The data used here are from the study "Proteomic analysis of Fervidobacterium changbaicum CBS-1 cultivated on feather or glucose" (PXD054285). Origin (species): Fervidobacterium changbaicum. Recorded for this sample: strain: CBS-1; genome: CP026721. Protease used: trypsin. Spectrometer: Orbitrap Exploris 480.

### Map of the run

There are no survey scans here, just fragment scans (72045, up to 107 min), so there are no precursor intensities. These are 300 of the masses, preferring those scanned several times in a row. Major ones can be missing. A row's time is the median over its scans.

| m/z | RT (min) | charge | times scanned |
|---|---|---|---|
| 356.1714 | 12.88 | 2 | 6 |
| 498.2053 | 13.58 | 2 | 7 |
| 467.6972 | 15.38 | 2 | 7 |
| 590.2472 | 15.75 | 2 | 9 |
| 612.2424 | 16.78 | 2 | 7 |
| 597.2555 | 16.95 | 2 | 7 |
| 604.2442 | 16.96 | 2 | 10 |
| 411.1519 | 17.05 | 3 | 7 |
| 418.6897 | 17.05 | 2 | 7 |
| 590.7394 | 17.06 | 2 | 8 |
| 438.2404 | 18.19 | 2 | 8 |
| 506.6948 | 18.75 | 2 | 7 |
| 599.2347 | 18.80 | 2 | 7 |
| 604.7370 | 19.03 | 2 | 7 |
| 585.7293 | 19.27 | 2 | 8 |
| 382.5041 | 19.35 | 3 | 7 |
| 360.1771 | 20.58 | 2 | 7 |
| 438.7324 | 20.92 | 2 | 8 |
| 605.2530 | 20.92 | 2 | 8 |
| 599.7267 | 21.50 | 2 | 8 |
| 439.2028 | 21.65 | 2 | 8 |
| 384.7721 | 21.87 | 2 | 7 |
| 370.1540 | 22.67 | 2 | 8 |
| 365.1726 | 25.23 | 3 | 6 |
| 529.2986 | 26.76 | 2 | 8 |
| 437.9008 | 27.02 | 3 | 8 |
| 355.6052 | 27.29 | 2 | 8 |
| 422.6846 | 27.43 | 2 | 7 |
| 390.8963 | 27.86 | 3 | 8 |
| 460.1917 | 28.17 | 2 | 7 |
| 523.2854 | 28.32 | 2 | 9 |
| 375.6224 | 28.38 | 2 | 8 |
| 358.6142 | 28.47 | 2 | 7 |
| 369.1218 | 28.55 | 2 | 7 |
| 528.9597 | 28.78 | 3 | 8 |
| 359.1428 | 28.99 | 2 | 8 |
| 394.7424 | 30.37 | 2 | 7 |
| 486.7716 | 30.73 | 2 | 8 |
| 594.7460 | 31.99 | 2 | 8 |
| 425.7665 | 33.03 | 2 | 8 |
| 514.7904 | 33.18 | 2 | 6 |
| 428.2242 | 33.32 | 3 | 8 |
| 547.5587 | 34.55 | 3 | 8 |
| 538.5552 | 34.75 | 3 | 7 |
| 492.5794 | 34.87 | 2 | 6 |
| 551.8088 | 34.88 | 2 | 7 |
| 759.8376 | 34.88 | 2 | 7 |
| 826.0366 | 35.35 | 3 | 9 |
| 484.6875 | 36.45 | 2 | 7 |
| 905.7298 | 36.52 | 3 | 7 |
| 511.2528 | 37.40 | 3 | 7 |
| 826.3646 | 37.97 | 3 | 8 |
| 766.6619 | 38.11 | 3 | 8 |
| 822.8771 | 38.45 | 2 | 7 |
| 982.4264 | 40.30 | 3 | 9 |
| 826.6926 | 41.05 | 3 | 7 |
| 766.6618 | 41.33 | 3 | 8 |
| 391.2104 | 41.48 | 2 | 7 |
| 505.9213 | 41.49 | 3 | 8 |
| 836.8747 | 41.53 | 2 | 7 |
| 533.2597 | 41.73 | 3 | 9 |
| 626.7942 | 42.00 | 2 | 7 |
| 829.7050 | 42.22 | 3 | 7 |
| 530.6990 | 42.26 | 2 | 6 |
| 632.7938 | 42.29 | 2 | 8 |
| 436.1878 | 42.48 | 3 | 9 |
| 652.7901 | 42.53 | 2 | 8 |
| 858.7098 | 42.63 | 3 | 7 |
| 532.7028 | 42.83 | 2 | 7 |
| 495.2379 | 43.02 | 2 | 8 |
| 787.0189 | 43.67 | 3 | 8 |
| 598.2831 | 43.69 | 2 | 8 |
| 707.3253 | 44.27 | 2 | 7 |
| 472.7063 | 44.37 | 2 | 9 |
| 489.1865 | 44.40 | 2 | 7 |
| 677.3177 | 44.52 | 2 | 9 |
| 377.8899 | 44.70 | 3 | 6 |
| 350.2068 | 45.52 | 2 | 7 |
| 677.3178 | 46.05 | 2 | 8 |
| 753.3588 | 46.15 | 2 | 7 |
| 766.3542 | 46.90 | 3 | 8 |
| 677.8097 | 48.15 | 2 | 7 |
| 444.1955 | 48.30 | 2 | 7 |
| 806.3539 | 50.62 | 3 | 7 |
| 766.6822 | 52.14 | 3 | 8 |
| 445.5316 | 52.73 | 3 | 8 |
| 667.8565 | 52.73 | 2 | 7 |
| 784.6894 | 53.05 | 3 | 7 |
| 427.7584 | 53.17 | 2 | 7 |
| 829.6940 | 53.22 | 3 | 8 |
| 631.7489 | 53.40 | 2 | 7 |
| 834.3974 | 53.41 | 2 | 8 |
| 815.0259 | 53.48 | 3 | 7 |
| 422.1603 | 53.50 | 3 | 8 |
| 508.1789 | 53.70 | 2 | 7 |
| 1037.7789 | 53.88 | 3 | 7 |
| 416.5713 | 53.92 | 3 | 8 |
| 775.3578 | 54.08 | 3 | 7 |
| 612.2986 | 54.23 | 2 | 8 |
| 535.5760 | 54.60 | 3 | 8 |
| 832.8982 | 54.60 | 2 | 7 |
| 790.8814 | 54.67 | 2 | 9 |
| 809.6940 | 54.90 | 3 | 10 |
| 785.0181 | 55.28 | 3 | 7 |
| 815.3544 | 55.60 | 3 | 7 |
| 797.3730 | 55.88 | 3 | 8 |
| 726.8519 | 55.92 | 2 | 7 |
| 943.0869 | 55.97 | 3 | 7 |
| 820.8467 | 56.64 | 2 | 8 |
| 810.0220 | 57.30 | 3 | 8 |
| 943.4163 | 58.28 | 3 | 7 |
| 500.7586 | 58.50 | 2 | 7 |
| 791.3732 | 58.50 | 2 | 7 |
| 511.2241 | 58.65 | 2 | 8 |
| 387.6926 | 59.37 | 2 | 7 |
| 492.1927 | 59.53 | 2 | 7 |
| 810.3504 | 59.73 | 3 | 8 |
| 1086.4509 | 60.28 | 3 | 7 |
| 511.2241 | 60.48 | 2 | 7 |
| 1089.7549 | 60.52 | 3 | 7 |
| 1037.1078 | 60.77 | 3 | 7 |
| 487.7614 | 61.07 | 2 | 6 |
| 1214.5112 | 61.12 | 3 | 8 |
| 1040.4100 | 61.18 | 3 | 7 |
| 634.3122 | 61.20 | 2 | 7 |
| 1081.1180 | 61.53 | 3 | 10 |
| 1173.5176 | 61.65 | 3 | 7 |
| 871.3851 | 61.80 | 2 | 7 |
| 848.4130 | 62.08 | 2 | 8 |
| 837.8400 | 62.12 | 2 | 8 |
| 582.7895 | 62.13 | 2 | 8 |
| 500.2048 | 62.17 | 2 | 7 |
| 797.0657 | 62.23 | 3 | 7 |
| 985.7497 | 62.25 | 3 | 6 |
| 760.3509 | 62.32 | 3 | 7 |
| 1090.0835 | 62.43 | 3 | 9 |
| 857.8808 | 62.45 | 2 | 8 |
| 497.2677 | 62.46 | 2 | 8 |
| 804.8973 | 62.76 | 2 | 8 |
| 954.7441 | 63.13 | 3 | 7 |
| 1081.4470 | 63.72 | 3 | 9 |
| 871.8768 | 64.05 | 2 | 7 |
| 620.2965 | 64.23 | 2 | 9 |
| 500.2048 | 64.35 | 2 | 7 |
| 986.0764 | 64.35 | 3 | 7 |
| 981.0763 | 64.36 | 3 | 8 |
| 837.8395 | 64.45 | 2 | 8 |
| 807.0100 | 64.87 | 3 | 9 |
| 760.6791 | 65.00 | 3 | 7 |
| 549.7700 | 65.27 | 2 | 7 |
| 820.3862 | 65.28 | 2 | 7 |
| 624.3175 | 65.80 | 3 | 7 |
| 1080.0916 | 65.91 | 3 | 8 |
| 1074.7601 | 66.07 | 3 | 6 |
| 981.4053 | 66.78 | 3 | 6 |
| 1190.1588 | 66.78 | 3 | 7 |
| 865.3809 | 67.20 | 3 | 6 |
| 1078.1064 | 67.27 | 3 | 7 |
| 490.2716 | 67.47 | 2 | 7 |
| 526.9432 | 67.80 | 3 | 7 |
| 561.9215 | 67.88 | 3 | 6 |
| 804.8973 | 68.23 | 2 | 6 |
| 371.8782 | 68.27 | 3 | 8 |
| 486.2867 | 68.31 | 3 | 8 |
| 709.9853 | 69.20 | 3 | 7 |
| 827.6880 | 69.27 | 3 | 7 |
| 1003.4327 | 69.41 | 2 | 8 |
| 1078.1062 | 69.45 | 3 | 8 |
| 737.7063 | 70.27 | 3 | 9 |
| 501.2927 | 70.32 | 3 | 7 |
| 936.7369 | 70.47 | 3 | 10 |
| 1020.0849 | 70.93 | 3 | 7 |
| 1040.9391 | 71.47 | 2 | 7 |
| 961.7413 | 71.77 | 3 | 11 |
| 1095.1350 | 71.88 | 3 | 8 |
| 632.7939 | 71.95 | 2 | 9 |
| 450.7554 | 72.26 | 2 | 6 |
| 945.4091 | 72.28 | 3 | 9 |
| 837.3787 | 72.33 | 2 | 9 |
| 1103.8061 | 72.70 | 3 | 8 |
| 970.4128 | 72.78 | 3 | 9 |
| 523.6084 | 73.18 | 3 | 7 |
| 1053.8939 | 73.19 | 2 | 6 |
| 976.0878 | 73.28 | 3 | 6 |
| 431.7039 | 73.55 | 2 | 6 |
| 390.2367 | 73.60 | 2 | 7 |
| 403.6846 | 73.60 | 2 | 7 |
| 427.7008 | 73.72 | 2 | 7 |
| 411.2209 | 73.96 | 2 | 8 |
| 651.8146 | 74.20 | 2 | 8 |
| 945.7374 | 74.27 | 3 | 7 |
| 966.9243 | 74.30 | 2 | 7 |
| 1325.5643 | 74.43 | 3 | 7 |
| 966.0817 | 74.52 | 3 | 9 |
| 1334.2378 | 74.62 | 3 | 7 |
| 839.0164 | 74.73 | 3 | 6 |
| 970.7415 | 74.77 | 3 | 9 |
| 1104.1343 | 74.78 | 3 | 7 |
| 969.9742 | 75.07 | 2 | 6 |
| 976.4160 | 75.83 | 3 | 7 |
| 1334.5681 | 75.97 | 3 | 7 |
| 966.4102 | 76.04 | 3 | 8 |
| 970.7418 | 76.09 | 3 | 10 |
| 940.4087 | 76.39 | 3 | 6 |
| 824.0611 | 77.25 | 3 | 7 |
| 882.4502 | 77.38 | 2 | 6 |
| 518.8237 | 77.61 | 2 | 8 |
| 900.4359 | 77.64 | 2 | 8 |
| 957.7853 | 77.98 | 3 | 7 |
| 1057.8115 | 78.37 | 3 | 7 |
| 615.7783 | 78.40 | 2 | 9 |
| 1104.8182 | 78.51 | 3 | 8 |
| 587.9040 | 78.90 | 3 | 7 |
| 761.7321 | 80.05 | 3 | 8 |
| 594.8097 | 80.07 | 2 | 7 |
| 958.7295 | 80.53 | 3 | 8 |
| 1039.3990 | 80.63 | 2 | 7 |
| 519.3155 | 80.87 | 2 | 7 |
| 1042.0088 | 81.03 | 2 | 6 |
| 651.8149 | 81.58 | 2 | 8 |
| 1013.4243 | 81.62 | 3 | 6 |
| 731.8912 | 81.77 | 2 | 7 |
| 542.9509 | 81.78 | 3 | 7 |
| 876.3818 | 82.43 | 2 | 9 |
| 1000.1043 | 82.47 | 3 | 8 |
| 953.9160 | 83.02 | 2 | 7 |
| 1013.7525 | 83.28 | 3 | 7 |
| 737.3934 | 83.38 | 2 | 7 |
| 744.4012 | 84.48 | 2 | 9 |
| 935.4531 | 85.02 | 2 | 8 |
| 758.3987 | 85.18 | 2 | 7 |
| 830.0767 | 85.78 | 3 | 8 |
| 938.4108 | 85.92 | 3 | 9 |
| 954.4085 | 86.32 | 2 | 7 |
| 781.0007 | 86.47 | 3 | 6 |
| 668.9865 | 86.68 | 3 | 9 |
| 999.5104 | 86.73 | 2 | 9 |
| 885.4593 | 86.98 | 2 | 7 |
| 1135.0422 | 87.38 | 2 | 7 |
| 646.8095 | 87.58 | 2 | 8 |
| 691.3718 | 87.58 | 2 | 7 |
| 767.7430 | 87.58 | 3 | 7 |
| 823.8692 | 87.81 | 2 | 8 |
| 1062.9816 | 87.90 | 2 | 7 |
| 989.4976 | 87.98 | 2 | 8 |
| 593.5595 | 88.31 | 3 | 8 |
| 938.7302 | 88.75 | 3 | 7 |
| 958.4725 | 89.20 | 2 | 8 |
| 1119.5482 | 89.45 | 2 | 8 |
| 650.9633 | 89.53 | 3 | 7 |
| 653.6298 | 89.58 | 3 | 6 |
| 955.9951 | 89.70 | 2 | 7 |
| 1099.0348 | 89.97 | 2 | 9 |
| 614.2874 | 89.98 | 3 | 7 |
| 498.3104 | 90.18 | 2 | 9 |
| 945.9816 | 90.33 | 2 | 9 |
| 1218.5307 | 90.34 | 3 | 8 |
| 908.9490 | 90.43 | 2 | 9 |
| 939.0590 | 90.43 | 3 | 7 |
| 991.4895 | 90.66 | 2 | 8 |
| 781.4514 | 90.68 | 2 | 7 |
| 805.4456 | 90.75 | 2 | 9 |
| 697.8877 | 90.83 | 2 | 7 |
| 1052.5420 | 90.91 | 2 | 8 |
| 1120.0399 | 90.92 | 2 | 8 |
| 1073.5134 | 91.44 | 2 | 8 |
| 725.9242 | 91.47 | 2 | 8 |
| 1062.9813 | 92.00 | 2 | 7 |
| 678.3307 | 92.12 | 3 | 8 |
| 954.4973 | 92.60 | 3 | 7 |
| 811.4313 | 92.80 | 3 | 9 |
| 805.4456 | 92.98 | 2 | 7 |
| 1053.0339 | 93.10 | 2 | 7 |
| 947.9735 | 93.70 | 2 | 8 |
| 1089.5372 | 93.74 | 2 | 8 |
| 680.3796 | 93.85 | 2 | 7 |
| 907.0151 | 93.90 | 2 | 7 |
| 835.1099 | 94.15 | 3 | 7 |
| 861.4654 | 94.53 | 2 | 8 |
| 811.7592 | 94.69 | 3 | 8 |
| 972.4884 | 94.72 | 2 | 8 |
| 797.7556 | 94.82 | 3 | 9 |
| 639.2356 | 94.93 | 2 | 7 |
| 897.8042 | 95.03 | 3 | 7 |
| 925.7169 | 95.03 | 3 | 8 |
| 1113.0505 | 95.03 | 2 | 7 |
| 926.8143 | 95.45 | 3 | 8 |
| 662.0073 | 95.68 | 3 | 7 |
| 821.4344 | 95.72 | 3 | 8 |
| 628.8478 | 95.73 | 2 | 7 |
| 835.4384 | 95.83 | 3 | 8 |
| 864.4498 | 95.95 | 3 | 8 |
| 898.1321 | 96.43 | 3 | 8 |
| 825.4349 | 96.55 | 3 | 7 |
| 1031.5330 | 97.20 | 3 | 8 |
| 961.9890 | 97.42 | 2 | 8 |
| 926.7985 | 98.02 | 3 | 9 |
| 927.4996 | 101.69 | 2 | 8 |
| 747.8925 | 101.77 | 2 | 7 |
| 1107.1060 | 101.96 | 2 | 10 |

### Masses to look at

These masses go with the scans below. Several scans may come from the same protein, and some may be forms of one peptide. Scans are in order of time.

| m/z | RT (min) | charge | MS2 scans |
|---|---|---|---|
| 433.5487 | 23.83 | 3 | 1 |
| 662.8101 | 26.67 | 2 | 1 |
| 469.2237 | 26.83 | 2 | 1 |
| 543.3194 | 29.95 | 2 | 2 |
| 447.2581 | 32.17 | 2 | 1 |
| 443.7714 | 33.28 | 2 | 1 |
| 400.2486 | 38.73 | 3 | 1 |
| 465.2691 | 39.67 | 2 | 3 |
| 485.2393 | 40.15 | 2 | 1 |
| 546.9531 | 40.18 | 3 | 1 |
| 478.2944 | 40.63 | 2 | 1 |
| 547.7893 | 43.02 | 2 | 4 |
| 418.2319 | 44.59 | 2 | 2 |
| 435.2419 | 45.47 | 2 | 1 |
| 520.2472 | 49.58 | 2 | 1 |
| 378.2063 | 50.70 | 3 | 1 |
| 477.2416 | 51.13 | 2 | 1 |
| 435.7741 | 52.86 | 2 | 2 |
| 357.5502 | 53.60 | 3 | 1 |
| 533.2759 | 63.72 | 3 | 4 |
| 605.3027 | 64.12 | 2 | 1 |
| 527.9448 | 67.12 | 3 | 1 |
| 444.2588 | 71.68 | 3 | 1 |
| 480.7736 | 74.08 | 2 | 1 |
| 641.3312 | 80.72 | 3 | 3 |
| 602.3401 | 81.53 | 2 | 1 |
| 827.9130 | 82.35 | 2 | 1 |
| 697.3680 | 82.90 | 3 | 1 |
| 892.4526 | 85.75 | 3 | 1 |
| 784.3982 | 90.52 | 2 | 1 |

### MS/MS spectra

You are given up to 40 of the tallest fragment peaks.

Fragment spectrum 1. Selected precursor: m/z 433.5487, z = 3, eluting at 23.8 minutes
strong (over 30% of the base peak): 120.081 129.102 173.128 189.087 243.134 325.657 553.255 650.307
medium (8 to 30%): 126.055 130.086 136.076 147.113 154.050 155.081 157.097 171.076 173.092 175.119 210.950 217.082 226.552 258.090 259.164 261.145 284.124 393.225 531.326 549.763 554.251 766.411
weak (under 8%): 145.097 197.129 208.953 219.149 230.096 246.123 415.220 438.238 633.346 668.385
Identified fragments: {"y1 +R": 175.119, "y5": 531.326, "y6 +H": 668.385, "y10^2": 549.763, "a2": 173.128}
Peptide call: TVGEDEHSVGLR
P(correct): 75%
From: LuxR family transcriptional regulator (CBS1_07530, A0ABX5QSV3), if the peptide is right

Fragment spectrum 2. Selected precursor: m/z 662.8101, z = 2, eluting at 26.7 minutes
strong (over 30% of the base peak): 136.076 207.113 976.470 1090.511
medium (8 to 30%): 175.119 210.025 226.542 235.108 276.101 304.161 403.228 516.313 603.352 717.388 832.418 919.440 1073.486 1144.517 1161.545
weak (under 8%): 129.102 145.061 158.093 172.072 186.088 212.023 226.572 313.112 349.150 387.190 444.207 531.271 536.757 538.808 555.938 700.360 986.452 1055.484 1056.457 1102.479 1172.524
Identified fragments: {"y1 +R": 175.119, "y2 +E": 304.161, "y3 +V": 403.228, "y4 +L": 516.313, "y5 +S": 603.352, "y6 +N": 717.388, "y7 +D": 832.418, "y8 +S": 919.440, "y9 +G": 976.470, "y10 +N": 1090.511, "y11 +A": 1161.545, "b2 +YA": 235.108, "b3 +N": 349.150, "y1-17": 158.093, "y6-17": 700.360, "y10-17": 1073.486, "y10-18^2": 536.757, "y11-17": 1144.517, "a2": 207.113, "int GS": 145.061, "int NG": 172.072, "int AN": 186.088, "imm. Y": 136.076}
Peptide call: YANGSDNSLVER
P(correct): 99%
From: DUF4127 domain-containing protein (CBS1_02575, A0ABX5QRN5)

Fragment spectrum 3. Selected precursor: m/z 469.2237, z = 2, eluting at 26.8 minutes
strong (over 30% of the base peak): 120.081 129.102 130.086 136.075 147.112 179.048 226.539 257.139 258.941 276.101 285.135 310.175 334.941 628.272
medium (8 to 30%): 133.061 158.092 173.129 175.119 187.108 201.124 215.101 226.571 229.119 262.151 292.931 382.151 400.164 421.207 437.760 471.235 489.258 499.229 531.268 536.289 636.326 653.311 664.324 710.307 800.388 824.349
Identified fragments: {"y1 +K": 147.112, "y2 +Y": 310.175, "y5 +DVE": 653.311, "y6 +F": 800.388, "b2 +HF": 285.135, "b3 +D": 400.164, "b4 +V": 499.229, "b5 +E": 628.272, "y1-18": 129.102, "y1-17": 130.086, "y3-18": 421.207, "b3-18": 382.151, "a2": 257.139, "a4": 471.235, "int DV-28": 187.108, "int VE-28": 201.124, "int DV": 215.101, "int VE": 229.119, "imm. F": 120.081, "imm. Y": 136.075}
Peptide call: HFDVEYK
P(correct): 99%
From: NH(3)-dependent NAD(+) synthetase (nadE, A0ABX5QSK7)

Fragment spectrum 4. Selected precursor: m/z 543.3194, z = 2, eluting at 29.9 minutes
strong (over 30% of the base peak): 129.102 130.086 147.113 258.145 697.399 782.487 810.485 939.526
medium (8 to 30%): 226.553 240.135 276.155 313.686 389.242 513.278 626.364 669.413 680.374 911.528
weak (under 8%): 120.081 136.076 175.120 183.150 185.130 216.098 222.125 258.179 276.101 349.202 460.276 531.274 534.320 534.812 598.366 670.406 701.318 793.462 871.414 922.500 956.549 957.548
Identified fragments: {"y1 +K": 147.113, "y2 +E": 276.155, "y3 +I": 389.242, "y4 +A": 460.276, "b4": 513.278, "b5 +L": 626.364, "b5^2": 313.686, "b6 +A": 697.399, "b6^2": 349.202, "b7 +I": 810.485, "b8 +E": 939.526, "y1-18": 129.102, "y1-17": 130.086, "y2-18": 258.145, "b6-17": 680.374, "b7-17": 793.462, "b8-17": 922.500, "a5": 598.366, "a7": 782.487, "a8": 911.528, "int LA": 185.130}
Peptide call: RLNELAIEK
P(correct): 99%
From: LuxR family transcriptional regulator (CBS1_07530, A0ABX5QSV3)

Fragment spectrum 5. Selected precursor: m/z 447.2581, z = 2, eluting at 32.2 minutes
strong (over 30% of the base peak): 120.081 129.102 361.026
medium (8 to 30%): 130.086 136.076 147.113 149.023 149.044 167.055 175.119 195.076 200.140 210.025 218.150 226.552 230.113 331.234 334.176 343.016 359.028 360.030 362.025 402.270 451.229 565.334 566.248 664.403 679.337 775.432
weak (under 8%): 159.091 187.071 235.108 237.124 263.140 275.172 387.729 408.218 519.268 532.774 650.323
Identified fragments: {"y1 +K": 147.113, "y2 +A": 218.150, "y3 +L": 331.234, "y4 +A": 402.270, "y5 +Y": 565.334, "y6 +V": 664.403, "b2 +TQ": 230.113, "y1-18": 129.102, "y1-17": 130.086, "y2-18": 200.140, "y7-17": 775.432, "int VYA": 334.176, "imm. Y": 136.076}
Peptide call: TQVYALAK
P(correct): 98%
From: NH(3)-dependent NAD(+) synthetase (nadE, A0ABX5QSK7)

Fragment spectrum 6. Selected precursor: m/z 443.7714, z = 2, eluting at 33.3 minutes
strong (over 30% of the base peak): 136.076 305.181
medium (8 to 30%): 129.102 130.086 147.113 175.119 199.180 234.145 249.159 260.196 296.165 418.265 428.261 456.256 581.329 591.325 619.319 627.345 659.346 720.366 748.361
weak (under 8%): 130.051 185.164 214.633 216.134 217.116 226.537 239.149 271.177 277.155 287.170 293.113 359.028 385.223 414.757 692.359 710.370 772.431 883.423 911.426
Identified fragments: no assignments
Peptide call: no peptide assigned

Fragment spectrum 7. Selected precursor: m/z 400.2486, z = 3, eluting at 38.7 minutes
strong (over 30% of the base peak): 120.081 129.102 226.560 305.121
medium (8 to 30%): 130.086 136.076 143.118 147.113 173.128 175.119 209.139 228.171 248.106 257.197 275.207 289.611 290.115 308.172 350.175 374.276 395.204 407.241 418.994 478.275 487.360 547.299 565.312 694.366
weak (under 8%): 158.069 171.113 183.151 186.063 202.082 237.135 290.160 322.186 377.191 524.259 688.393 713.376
Identified fragments: {"y1 +K": 147.113, "y2 +K": 275.207, "y3 +V": 374.276, "y4 +I": 487.360, "b2 +GI": 171.113, "b3 +H": 308.172, "b4 +V": 407.241, "b5 +A": 478.275, "b6 +S": 565.312, "y1-18": 129.102, "y1-17": 130.086, "y2-18": 257.197, "b3-18": 290.160, "b6-18": 547.299, "b7-18": 694.366, "a2": 143.118, "int HV-28": 209.139, "int VK": 228.171, "int HV": 237.135, "int HVAS": 395.204, "imm. F": 120.081}
Peptide call: GIHVASFIVKK
P(correct): 99%
From: LuxR family transcriptional regulator (CBS1_07530, A0ABX5QSV3)

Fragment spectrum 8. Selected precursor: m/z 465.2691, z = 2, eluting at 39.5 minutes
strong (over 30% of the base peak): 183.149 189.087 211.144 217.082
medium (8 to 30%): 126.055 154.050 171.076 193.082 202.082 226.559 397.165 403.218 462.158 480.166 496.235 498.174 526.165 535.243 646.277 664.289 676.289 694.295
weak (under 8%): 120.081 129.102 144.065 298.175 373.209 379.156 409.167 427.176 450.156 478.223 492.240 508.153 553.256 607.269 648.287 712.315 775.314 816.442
Identified fragments: {"y7": 816.442, "y1-18": 129.102}
Peptide call: LNELAIEK
P(correct): 60%
From: LuxR family transcriptional regulator (CBS1_07530, A0ABX5QSV3), if the peptide is right

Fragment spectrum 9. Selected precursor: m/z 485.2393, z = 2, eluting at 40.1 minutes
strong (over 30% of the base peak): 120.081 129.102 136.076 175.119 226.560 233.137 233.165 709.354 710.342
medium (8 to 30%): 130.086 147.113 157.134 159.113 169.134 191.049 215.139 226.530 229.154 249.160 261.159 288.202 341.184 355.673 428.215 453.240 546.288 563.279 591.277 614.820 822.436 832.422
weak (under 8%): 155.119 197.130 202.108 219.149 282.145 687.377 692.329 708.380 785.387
Identified fragments: {"y1 +R": 175.119, "y2 +L": 288.202, "y4 +EE": 546.288, "y5 +Y": 709.354, "y6 +L": 822.436, "y5-17": 692.329, "b2-64": 197.130, "prec-64^2": 453.240, "imm. Y": 136.076}
Peptide call: M(+15.99)LYEELR
P(correct): 99%
From: DUF4127 domain-containing protein (CBS1_02575, A0ABX5QRN5)

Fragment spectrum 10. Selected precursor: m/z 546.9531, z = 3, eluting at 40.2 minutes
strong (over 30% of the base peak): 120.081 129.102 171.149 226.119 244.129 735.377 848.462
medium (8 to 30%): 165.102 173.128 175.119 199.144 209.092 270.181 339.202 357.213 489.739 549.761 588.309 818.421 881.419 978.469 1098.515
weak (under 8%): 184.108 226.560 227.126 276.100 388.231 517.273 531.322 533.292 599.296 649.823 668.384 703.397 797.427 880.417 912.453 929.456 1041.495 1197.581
Identified fragments: {"y1 +R": 175.119, "y5": 531.322, "y6 +H": 668.384, "y7 +E": 797.427, "y8 +D": 912.453, "y9 +E": 1041.495, "y10 +G": 1098.515, "y10^2": 549.761, "y11 +V": 1197.581, "y11^2": 599.296, "y12^2 +T": 649.823, "b2 +VV": 199.144, "b3 +A": 270.181, "a2": 171.149, "int AAT-18": 226.119, "int AAT": 244.129, "int SVGL": 357.213}
Peptide call: VVAATVGEDEHSVGLR
P(correct): 99%
From: LuxR family transcriptional regulator (CBS1_07530, A0ABX5QSV3)

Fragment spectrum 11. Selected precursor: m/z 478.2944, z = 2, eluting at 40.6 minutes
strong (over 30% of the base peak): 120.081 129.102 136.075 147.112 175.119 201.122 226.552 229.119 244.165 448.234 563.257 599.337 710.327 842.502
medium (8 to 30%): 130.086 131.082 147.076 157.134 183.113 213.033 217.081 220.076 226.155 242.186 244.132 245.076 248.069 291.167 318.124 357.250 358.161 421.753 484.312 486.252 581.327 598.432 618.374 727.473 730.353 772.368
Identified fragments: {"y1 +K": 147.112, "y2 +P": 244.165, "y3 +L": 357.250, "y5 +LK": 598.432, "y6 +E": 727.473, "y7 +D": 842.502, "y7^2": 421.753, "b2 +ID": 229.119, "b3 +E": 358.161, "b5 +LK": 599.337, "y1-18": 129.102, "y1-17": 130.086, "y2-18": 226.155, "b5-18": 581.327, "b5-18^2": 291.167, "a2": 201.122, "int ELKL": 484.312}
Peptide call: IDELKLPK
P(correct): 99%
From: LuxR family transcriptional regulator (CBS1_07530, A0ABX5QSV3)

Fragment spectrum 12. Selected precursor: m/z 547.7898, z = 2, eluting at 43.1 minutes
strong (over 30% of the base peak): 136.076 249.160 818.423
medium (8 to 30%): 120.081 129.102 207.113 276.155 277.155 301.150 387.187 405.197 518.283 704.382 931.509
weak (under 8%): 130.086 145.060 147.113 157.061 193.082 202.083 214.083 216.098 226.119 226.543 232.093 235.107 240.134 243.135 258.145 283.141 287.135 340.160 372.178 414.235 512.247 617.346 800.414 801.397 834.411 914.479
Identified fragments: {"y1 +K": 147.113, "y2 +E": 276.155, "y3 +E": 405.197, "y4 +I": 518.283, "y5 +V": 617.346, "y6 +S": 704.382, "y7 +N": 818.423, "y8 +L": 931.509, "b2 +YL": 277.155, "y1-18": 129.102, "y1-17": 130.086, "y2-18": 258.145, "y3-18": 387.187, "y7-18": 800.414, "y7-17": 801.397, "y8-17": 914.479, "a2": 249.160, "int NS": 202.083, "int IE": 243.135, "int NSV-18": 283.141, "int NSV": 301.150, "int IEE": 372.178, "int LNSV": 414.235, "imm. Y": 136.076}
Peptide call: YLNSVIEEK
P(correct): 99%
From: Uncharacterized protein (CBS1_09845, A0AAE6CEL3)

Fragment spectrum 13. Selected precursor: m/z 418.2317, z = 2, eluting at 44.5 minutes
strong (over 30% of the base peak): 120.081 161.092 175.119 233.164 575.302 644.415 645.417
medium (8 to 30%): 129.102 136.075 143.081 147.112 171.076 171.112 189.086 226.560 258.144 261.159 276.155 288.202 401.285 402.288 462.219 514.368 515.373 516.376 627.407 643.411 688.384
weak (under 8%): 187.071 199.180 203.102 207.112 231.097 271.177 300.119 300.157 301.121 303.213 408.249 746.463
Identified fragments: {"y1 +K": 147.112, "y2 +E": 276.155, "y4 +GE": 462.219, "y5 +L": 575.302, "y6 +I": 688.384, "b2 +FI": 261.159, "y1-18": 129.102, "y2-18": 258.144, "a2": 233.164, "int LGE": 300.157, "imm. F": 120.081}
Peptide call: FILGEEK
P(correct): 98%
From: Uncharacterized protein (CBS1_09845, A0AAE6CEL3)

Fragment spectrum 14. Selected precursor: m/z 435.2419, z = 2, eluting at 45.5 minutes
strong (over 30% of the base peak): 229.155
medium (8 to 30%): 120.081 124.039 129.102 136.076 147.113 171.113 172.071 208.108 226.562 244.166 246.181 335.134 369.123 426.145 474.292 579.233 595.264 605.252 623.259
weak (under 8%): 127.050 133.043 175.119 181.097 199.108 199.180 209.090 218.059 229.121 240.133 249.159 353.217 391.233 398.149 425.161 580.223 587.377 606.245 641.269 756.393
Identified fragments: {"y1 +K": 147.113, "y6": 756.393, "y1-18": 129.102, "imm. F": 120.081, "imm. Y": 136.076}
Peptide call: IFEYVAK
P(correct): 35%
From: LuxR family transcriptional regulator (CBS1_07530, A0ABX5QSV3), if the peptide is right

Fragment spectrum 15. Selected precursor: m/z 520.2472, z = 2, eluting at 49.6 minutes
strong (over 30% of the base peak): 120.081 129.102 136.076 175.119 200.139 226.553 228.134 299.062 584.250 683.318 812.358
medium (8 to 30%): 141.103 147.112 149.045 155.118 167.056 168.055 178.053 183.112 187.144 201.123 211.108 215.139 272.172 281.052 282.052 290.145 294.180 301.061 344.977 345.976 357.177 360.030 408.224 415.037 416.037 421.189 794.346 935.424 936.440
Identified fragments: {"y1 +R": 175.119, "y2 +D": 290.145, "y3 +M": 421.189, "y4 +Y": 584.250, "y5 +V": 683.318, "y6 +E": 812.358, "b2 +NL": 228.134, "b3 +E": 357.177, "y6-18": 794.346, "b2-17": 211.108, "a2": 200.139, "imm. Y": 136.076}
Peptide call: NLEVYMDR
P(correct): 99%
From: DUF4127 domain-containing protein (CBS1_02575, A0ABX5QRN5)

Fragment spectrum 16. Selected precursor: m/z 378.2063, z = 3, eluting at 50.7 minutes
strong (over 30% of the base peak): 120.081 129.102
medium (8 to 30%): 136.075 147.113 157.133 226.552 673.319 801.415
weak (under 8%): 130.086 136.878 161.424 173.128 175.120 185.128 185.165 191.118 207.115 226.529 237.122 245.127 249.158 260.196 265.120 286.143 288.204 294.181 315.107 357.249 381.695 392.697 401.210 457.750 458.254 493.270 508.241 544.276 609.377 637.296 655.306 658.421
Identified fragments: {"y1 +K": 147.113, "y2 +F": 294.181, "y4 +SY": 544.276, "y5 +E": 673.319, "y6 +K": 801.415, "y6^2": 401.210, "y7^2 +L": 457.750, "y8^2 +A": 493.270, "y1-18": 129.102, "y1-17": 130.086, "y5-18": 655.306, "y6-17^2": 392.697, "a2": 191.118, "int AL-28": 157.133, "int AL": 185.128, "int KESY": 508.241, "imm. F": 120.081, "imm. Y": 136.075, "y7^2 13C": 458.254}
Peptide call: FALKESYFK
P(correct): 99%
From: 2-amino-4-hydroxy-6-hydroxymethyldihydropteridine diphosphokinase (folK, A0ABX5QTM5)

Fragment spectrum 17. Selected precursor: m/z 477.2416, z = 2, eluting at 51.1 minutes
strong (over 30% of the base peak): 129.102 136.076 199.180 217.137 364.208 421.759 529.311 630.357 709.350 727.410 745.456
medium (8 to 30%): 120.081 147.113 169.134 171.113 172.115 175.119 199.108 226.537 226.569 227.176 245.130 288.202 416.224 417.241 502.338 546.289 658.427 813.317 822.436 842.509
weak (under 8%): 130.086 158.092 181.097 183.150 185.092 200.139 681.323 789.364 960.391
Compared with scan 9, the neutral mass is about 16.00 Da lighter. The peaks in common include that scan's y1, y2, y4, y5 and y6.
Identified fragments: {"y1 +R": 175.119, "y2 +L": 288.202, "y3 +E": 417.241, "y4 +E": 546.289, "y5 +Y": 709.350, "y6 +L": 822.436, "b2 +ML": 245.130, "y1-17": 158.092, "a2": 217.137, "imm. Y": 136.076}
Peptide call: MLYEELR
P(correct): 99%
From: DUF4127 domain-containing protein (CBS1_02575, A0ABX5QRN5)

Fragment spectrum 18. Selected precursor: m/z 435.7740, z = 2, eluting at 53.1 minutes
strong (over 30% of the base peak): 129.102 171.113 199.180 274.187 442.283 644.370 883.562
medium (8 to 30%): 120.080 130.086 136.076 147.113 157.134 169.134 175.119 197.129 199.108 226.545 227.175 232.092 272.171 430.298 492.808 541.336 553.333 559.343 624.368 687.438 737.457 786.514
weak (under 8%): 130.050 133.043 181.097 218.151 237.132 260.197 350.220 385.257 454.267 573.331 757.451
Identified fragments: {"y1 +R": 175.119, "y2 +V": 274.187, "y5 +IAD": 573.331, "y6 +A": 644.370, "y7 +I": 757.451, "b2 +II": 227.175, "a2": 199.180}
Peptide call: IIAIADVR
P(correct): 80%
From: DUF4127 domain-containing protein (CBS1_02575, A0ABX5QRN5), if the peptide is right

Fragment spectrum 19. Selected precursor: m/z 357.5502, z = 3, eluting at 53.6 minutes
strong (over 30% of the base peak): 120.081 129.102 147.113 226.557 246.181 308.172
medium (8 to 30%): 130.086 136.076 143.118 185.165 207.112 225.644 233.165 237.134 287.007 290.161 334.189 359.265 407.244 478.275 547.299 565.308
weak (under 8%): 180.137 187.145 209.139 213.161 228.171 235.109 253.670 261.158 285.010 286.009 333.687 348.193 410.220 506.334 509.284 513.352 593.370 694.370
Against scan 7, the neutral mass is about 128.10 Da lighter. Shared peaks include that scan's b3, b4, b5, b6 and y1. Moved by the same mass: scan 7's y3 to 246.181 (y2 here), y4 to 359.265 (y3 here).
Identified fragments: {"y1 +K": 147.113, "y2 +V": 246.181, "y3 +I": 359.265, "y3^2": 180.137, "y4 +F": 506.334, "y4^2": 253.670, "y5 +S": 593.370, "b3 +GIH": 308.172, "b4 +V": 407.244, "b5 +A": 478.275, "b6 +S": 565.308, "y1-18": 129.102, "y1-17": 130.086, "y2-18": 228.171, "b3-18": 290.161, "b6-18": 547.299, "b7-18": 694.370, "a2": 143.118, "int IV-28": 185.165, "int SF-28": 207.112, "int HV-28": 209.139, "int IV": 213.161, "int FI-28": 233.165, "int SF": 235.109, "int HV": 237.134, "int FI": 261.158, "int SFI": 348.193, "imm. F": 120.081}
Peptide call: GIHVASFIVK
P(correct): 99%
From: LuxR family transcriptional regulator (CBS1_07530, A0ABX5QSV3)

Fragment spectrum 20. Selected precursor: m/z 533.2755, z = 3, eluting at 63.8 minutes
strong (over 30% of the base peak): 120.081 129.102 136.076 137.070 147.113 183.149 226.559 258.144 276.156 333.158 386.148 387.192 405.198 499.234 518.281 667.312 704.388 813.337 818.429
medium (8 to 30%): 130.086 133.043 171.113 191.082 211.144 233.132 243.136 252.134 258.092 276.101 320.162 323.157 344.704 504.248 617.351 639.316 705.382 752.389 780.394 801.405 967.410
Against scan 12, this peptide measures about 503.24 Da heavier. The peaks in common include that scan's y1, y2, y3, y4, y5, y6 and y7. Moved by the same mass: that scan's b2 to 780.394 (b6 here).
Identified fragments: {"y1 +K": 147.113, "y2 +E": 276.156, "y3 +E": 405.198, "y4 +I": 518.281, "y5 +V": 617.351, "y6 +S": 704.388, "y7 +N": 818.429, "b4": 504.248, "b5 +Y": 667.312, "b6 +L": 780.394, "y1-18": 129.102, "y1-17": 130.086, "y2-18": 258.144, "y3-18": 387.192, "y7-17": 801.405, "a2": 233.132, "a5": 639.316, "int IE": 243.136, "imm. Y": 136.076}
Peptide call: M(+15.99)IKDYLNSVIEEK
P(correct): 99%
From: Uncharacterized protein (CBS1_09845, A0AAE6CEL3)

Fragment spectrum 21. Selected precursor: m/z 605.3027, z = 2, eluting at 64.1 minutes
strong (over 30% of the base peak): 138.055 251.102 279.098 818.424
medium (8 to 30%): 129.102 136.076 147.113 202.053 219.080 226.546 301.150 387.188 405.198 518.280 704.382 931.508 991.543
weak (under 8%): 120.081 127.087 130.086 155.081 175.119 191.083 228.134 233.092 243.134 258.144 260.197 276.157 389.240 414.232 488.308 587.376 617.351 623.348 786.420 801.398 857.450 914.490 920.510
Compared with scan 12, this peptide measures about 115.03 Da heavier. The peaks in common include that scan's y1, y2, y3, y4, y5, y6, y7 and y8.
Identified fragments: {"y1 +K": 147.113, "y2 +E": 276.157, "y3 +E": 405.198, "y4 +I": 518.280, "y5 +V": 617.351, "y6 +S": 704.382, "y7 +N": 818.424, "y8 +L": 931.508, "b2 +DY": 279.098, "y1-18": 129.102, "y1-17": 130.086, "y2-18": 258.144, "y3-18": 387.188, "y7-17": 801.398, "y8-17": 914.490, "a2": 251.102, "int LN": 228.134, "int IE": 243.134, "int NSV": 301.150, "int LNSV": 414.232, "imm. Y": 136.076}
Peptide call: DYLNSVIEEK
P(correct): 99%
From: Uncharacterized protein (CBS1_09845, A0AAE6CEL3)

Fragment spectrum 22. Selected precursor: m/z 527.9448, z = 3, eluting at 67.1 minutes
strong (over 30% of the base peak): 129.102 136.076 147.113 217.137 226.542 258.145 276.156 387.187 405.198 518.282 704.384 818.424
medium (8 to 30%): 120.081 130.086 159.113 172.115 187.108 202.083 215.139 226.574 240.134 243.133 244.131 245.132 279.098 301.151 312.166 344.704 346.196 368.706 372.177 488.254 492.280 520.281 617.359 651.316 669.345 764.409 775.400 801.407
Against scan 20, the neutral mass is about 15.99 Da lighter. Shared peaks include that scan's y1, y2, y3, y4, y6 and y7. Shifted by that mass: scan 20's b4 to 488.254, b5 to 651.316.
Identified fragments: {"y1 +K": 147.113, "y2 +E": 276.156, "y3 +E": 405.198, "y4 +I": 518.282, "y6 +SV": 704.384, "y7 +N": 818.424, "y11^2": 669.345, "b2 +MI": 245.132, "b4 +KD": 488.254, "b5 +Y": 651.316, "y1-18": 129.102, "y1-17": 130.086, "y2-18": 258.145, "y3-18": 387.187, "a2": 217.137, "int SV-28": 159.113, "int SV": 187.108, "int NS": 202.083, "int IE-28": 215.139, "int IE": 243.133, "int KD": 244.131, "int DY": 279.098, "int NSV": 301.151, "int IEE": 372.177, "imm. Y": 136.076}
Peptide call: MIKDYLNSVIEEK
P(correct): 99%
From: Uncharacterized protein (CBS1_09845, A0AAE6CEL3)

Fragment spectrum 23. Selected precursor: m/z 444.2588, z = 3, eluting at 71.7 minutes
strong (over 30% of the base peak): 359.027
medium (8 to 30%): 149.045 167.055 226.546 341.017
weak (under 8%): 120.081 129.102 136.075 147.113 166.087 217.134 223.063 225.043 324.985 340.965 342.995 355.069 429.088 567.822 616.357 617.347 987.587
Identified fragments: {"y1 +K": 147.113, "y5": 617.347, "y8 +EIK": 987.587, "y9^2 +F": 567.822, "y10^2 +P": 616.357, "y1-18": 129.102, "imm. F": 120.081}
Peptide call: VPFEIKIDELK
P(correct): 90%
From: LuxR family transcriptional regulator (CBS1_07530, A0ABX5QSV3)

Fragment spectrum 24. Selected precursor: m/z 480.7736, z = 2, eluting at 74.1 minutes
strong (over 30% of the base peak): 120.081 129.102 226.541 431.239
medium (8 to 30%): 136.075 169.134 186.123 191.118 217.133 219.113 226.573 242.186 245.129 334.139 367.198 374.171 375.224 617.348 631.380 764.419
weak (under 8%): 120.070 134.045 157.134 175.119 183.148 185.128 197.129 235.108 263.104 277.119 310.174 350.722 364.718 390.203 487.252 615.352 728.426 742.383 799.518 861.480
Identified fragments: {"y1 +D": 134.045, "y3 +KI": 375.224, "y5 +EI": 617.348, "y6 +F": 764.419, "y7^2 +P": 431.239, "b2 +VP": 197.129, "a2": 169.134, "int PFE": 374.171, "int FEI": 390.203, "int PFEI": 487.252, "int PFEIK": 615.352, "imm. F": 120.081}
Peptide call: VPFEIKID
P(correct): 98%
From: LuxR family transcriptional regulator (CBS1_07530, A0ABX5QSV3)

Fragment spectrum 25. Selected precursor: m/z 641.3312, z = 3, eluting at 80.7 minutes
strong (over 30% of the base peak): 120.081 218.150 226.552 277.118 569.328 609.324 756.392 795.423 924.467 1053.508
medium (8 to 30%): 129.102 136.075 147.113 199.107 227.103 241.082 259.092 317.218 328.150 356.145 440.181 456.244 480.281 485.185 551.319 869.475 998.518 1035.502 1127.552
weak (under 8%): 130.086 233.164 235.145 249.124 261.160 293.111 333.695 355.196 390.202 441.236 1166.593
Identified fragments: {"y1 +K": 147.113, "y2 +A": 218.150, "y3 +V": 317.218, "y4 +Y": 480.281, "y5 +E": 609.324, "y6 +F": 756.392, "y7 +I": 869.475, "y8 +E": 998.518, "y9 +E": 1127.552, "b3 +KPE": 355.196, "b4 +T": 456.244, "b5 +L": 569.328, "b6^2 +P": 333.695, "b7 +E": 795.423, "b8 +E": 924.467, "b9 +E": 1053.508, "b10 +I": 1166.593, "y1-18": 129.102, "y1-17": 130.086, "b5-18": 551.319, "b9-18": 1035.502, "int PE-28": 199.107, "int PE": 227.103, "int IF-28": 233.164, "int EE-18": 241.082, "int FE-28": 249.124, "int EE": 259.092, "int IF": 261.160, "int FE": 277.118, "int EY": 293.111, "int PET": 328.150, "int PEE": 356.145, "int EIF": 390.202, "int FEY": 440.181, "int PETL": 441.236, "int PEEE": 485.185, "imm. F": 120.081, "imm. Y": 136.075}
Peptide call: KPETLPEEEIFEYVAK
P(correct): 99%
From: LuxR family transcriptional regulator (CBS1_07530, A0ABX5QSV3)

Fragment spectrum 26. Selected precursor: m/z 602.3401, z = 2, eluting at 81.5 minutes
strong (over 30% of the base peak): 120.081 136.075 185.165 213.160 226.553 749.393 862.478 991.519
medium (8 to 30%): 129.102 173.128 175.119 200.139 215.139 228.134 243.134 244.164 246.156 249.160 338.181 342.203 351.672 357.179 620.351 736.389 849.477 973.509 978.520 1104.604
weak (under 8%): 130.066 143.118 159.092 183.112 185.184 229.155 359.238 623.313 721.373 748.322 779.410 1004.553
Identified fragments: {"y1 +R": 175.119, "y2 +A": 246.156, "y3 +I": 359.238, "y5 +NF": 620.351, "y6 +E": 749.393, "y7 +L": 862.478, "y8 +E": 991.519, "y9 +I": 1104.604, "b2 +VI": 213.160, "b3 +E": 342.203, "y8-18": 973.509, "a2": 185.165, "int IE-28": 215.139, "int IE": 243.134, "imm. F": 120.081}
Peptide call: VIELENFIAR
P(correct): 99%
From: Type II secretion system protein (CBS1_04275, A0ABX5QRE1)
Likely interfering peptide: NIELLLGDYR/2 at m/z 603.33, with b2 228.134, y2 338.181, b3 357.179, y5 623.313, y7 849.477, y8 978.520

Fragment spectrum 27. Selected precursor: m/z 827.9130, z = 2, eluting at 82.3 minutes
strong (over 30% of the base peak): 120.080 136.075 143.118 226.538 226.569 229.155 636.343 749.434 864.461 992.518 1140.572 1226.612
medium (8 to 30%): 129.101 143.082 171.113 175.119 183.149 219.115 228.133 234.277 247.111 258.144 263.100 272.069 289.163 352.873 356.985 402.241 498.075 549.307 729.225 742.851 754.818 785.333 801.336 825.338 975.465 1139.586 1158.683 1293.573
Identified fragments: {"y1 +R": 175.119, "y2 +N": 289.163, "y3 +L": 402.241, "y4 +F": 549.307, "y5 +S": 636.343, "y6 +I": 749.434, "y7 +D": 864.461, "y8 +Q": 992.518, "y9 +F": 1139.586, "y10 +S": 1226.612, "y13^2 +SGN": 742.851, "b2 +GL": 171.113, "b3 +S": 258.144, "a2": 143.118, "int LN": 228.133, "imm. F": 120.080}
Peptide call: GLSGNSFQDISFLNR
P(correct): 99%
From: 2-amino-4-hydroxy-6-hydroxymethyldihydropteridine diphosphokinase (folK, A0ABX5QTM5)

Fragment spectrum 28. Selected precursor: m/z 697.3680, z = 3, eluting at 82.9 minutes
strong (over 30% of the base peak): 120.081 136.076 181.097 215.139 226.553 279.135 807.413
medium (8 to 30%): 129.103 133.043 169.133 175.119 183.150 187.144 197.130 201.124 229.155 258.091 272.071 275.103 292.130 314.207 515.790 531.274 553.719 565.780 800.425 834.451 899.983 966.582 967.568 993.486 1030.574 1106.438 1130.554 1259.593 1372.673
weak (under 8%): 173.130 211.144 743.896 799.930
Identified fragments: {"y1 +R": 175.119, "y7": 807.413, "y8 +W": 993.486, "y9 +H": 1130.554, "y9^2": 565.780, "y10 +E": 1259.593, "y11 +L": 1372.673, "y13^2 +LL": 799.930, "y15^2 +SI": 899.983, "b2 +YQ": 292.130, "b2-17": 275.103, "int SIL": 314.207, "imm. Y": 136.076}
Peptide call: YQSILLLEHWGYQANVR
P(correct): 99%
From: DUF4127 domain-containing protein (CBS1_02575, A0ABX5QRN5)

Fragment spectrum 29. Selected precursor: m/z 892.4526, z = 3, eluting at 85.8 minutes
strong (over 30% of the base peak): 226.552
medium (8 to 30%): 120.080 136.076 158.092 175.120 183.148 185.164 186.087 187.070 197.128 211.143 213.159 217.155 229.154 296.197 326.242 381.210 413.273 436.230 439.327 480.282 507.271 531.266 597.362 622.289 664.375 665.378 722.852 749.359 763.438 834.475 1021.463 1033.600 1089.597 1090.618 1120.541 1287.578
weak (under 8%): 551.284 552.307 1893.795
Identified fragments: {"y1 +R": 175.120, "y4 +GFG": 436.230, "y5 +A": 507.271, "y6 +D": 622.289, "y10": 1021.463, "y11 +V": 1120.541, "b2 +VL": 213.159, "b3 +I": 326.242, "b4 +I": 439.327, "y1-17": 158.092, "a2": 185.164, "imm. F": 120.080}
Peptide call: VLIIVGGTQINNDM(+15.99)AVENGVDAGFGR
P(correct): 90%
From: LuxR family transcriptional regulator (CBS1_07530, A0ABX5QSV3)

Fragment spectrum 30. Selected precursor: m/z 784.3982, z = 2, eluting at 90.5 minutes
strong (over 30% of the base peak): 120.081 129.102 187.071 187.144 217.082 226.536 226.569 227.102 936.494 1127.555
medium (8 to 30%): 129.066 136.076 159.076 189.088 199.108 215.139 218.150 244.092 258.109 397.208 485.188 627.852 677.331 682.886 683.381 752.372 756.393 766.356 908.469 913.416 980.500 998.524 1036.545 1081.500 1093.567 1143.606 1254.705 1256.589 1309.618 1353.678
Against scan 25, this peptide measures about 354.19 Da lighter. Shared peaks include that scan's y2, y6, y8 and y9. Moved by the same mass: scan 25's b5 to 215.139 (b2 here).
Identified fragments: {"y2 +AK": 218.150, "y6": 756.393, "y8 +EI": 998.524, "y9 +E": 1127.555, "y10 +E": 1256.589, "y11 +P": 1353.678, "y11^2": 677.331, "b2 +TL": 215.139, "y1-18": 129.102, "y8-18": 980.500, "a2": 187.144, "int PEEE": 485.188, "imm. F": 120.081, "imm. Y": 136.076}
Peptide call: TLPEEEIFEYVAK
P(correct): 99%
From: LuxR family transcriptional regulator (CBS1_07530, A0ABX5QSV3)

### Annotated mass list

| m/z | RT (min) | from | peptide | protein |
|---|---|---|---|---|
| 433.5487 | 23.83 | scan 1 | TVGEDEHSVGLR (uncertain) | LuxR family transcriptional regulator (A0ABX5QSV3), if the peptide is right |
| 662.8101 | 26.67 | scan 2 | YANGSDNSLVER | DUF4127 domain-containing protein (A0ABX5QRN5) |
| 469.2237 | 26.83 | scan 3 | HFDVEYK | nadE |
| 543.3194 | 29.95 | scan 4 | RLNELAIEK | LuxR family transcriptional regulator (A0ABX5QSV3) |
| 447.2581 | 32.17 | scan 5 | TQVYALAK | nadE |
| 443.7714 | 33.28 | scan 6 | unknown | - |
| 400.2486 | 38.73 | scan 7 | GIHVASFIVKK | LuxR family transcriptional regulator (A0ABX5QSV3) |
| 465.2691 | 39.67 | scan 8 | LNELAIEK (uncertain) | LuxR family transcriptional regulator (A0ABX5QSV3), if the peptide is right |
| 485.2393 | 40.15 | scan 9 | M(+15.99)LYEELR | DUF4127 domain-containing protein (A0ABX5QRN5) |
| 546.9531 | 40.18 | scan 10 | VVAATVGEDEHSVGLR | LuxR family transcriptional regulator (A0ABX5QSV3) |
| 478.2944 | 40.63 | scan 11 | IDELKLPK | LuxR family transcriptional regulator (A0ABX5QSV3) |
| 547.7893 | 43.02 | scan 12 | YLNSVIEEK | Uncharacterized protein (A0AAE6CEL3) |
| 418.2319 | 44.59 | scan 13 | FILGEEK | Uncharacterized protein (A0AAE6CEL3) |
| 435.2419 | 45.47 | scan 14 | IFEYVAK (only a guess) | LuxR family transcriptional regulator (A0ABX5QSV3), if the peptide is right |
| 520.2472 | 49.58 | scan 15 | NLEVYMDR | DUF4127 domain-containing protein (A0ABX5QRN5) |
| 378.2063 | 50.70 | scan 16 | FALKESYFK | folK |
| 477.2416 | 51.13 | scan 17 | MLYEELR | DUF4127 domain-containing protein (A0ABX5QRN5) |
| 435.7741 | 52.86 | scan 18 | IIAIADVR (uncertain) | DUF4127 domain-containing protein (A0ABX5QRN5), if the peptide is right |
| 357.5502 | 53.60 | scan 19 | GIHVASFIVK | LuxR family transcriptional regulator (A0ABX5QSV3) |
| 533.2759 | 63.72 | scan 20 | M(+15.99)IKDYLNSVIEEK | Uncharacterized protein (A0AAE6CEL3) |
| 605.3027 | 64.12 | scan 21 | DYLNSVIEEK | Uncharacterized protein (A0AAE6CEL3) |
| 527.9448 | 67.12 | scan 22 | MIKDYLNSVIEEK | Uncharacterized protein (A0AAE6CEL3) |
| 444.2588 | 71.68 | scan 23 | VPFEIKIDELK | LuxR family transcriptional regulator (A0ABX5QSV3) |
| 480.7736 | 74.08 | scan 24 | VPFEIKID | LuxR family transcriptional regulator (A0ABX5QSV3) |
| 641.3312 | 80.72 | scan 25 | KPETLPEEEIFEYVAK | LuxR family transcriptional regulator (A0ABX5QSV3) |
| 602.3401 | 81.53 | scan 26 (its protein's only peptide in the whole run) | VIELENFIAR | Type II secretion system protein (A0ABX5QRE1) (rests on one peptide) |
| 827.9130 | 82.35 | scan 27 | GLSGNSFQDISFLNR | folK |
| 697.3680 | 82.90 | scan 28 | YQSILLLEHWGYQANVR | DUF4127 domain-containing protein (A0ABX5QRN5) |
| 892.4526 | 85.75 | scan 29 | VLIIVGGTQINNDM(+15.99)AVENGVDAGFGR | LuxR family transcriptional regulator (A0ABX5QSV3) |
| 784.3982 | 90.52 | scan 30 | TLPEEEIFEYVAK | LuxR family transcriptional regulator (A0ABX5QSV3) |

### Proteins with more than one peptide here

- Scans 2, 9, 15, 17 and 28: 4 peptides of DUF4127 domain-containing protein (CBS1_02575, A0ABX5QRN5). These scans cover residues 346-357, 408-424, 426-432 and 458-465 of its 500 residues. Scan 18 may belong here too.
- Scans 3 and 5: 2 peptides of NH(3)-dependent NAD(+) synthetase (nadE, A0ABX5QSK7). These scans cover residues 79-85 and 202-209 of its 286 residues.
- Scans 4, 7, 10, 11, 19, 23, 24, 25, 29 and 30: 10 peptides of LuxR family transcriptional regulator (CBS1_07530, A0ABX5QSV3). These scans cover residues 564-593, 598-613, 672-680, 686-711 and 715-725 of its 732 residues. Scans 1, 8 and 14 may belong here too.
- Scans 12, 13, 20, 21 and 22: 4 peptides of Uncharacterized protein (CBS1_09845, A0AAE6CEL3). These scans cover residues 1-13 and 122-128 of its 160 residues.
- Scans 16 and 27: 2 peptides of 2-amino-4-hydroxy-6-hydroxymethyldihydropteridine diphosphokinase (folK, A0ABX5QTM5). These scans cover residues 45-53 and 58-72 of its 272 residues.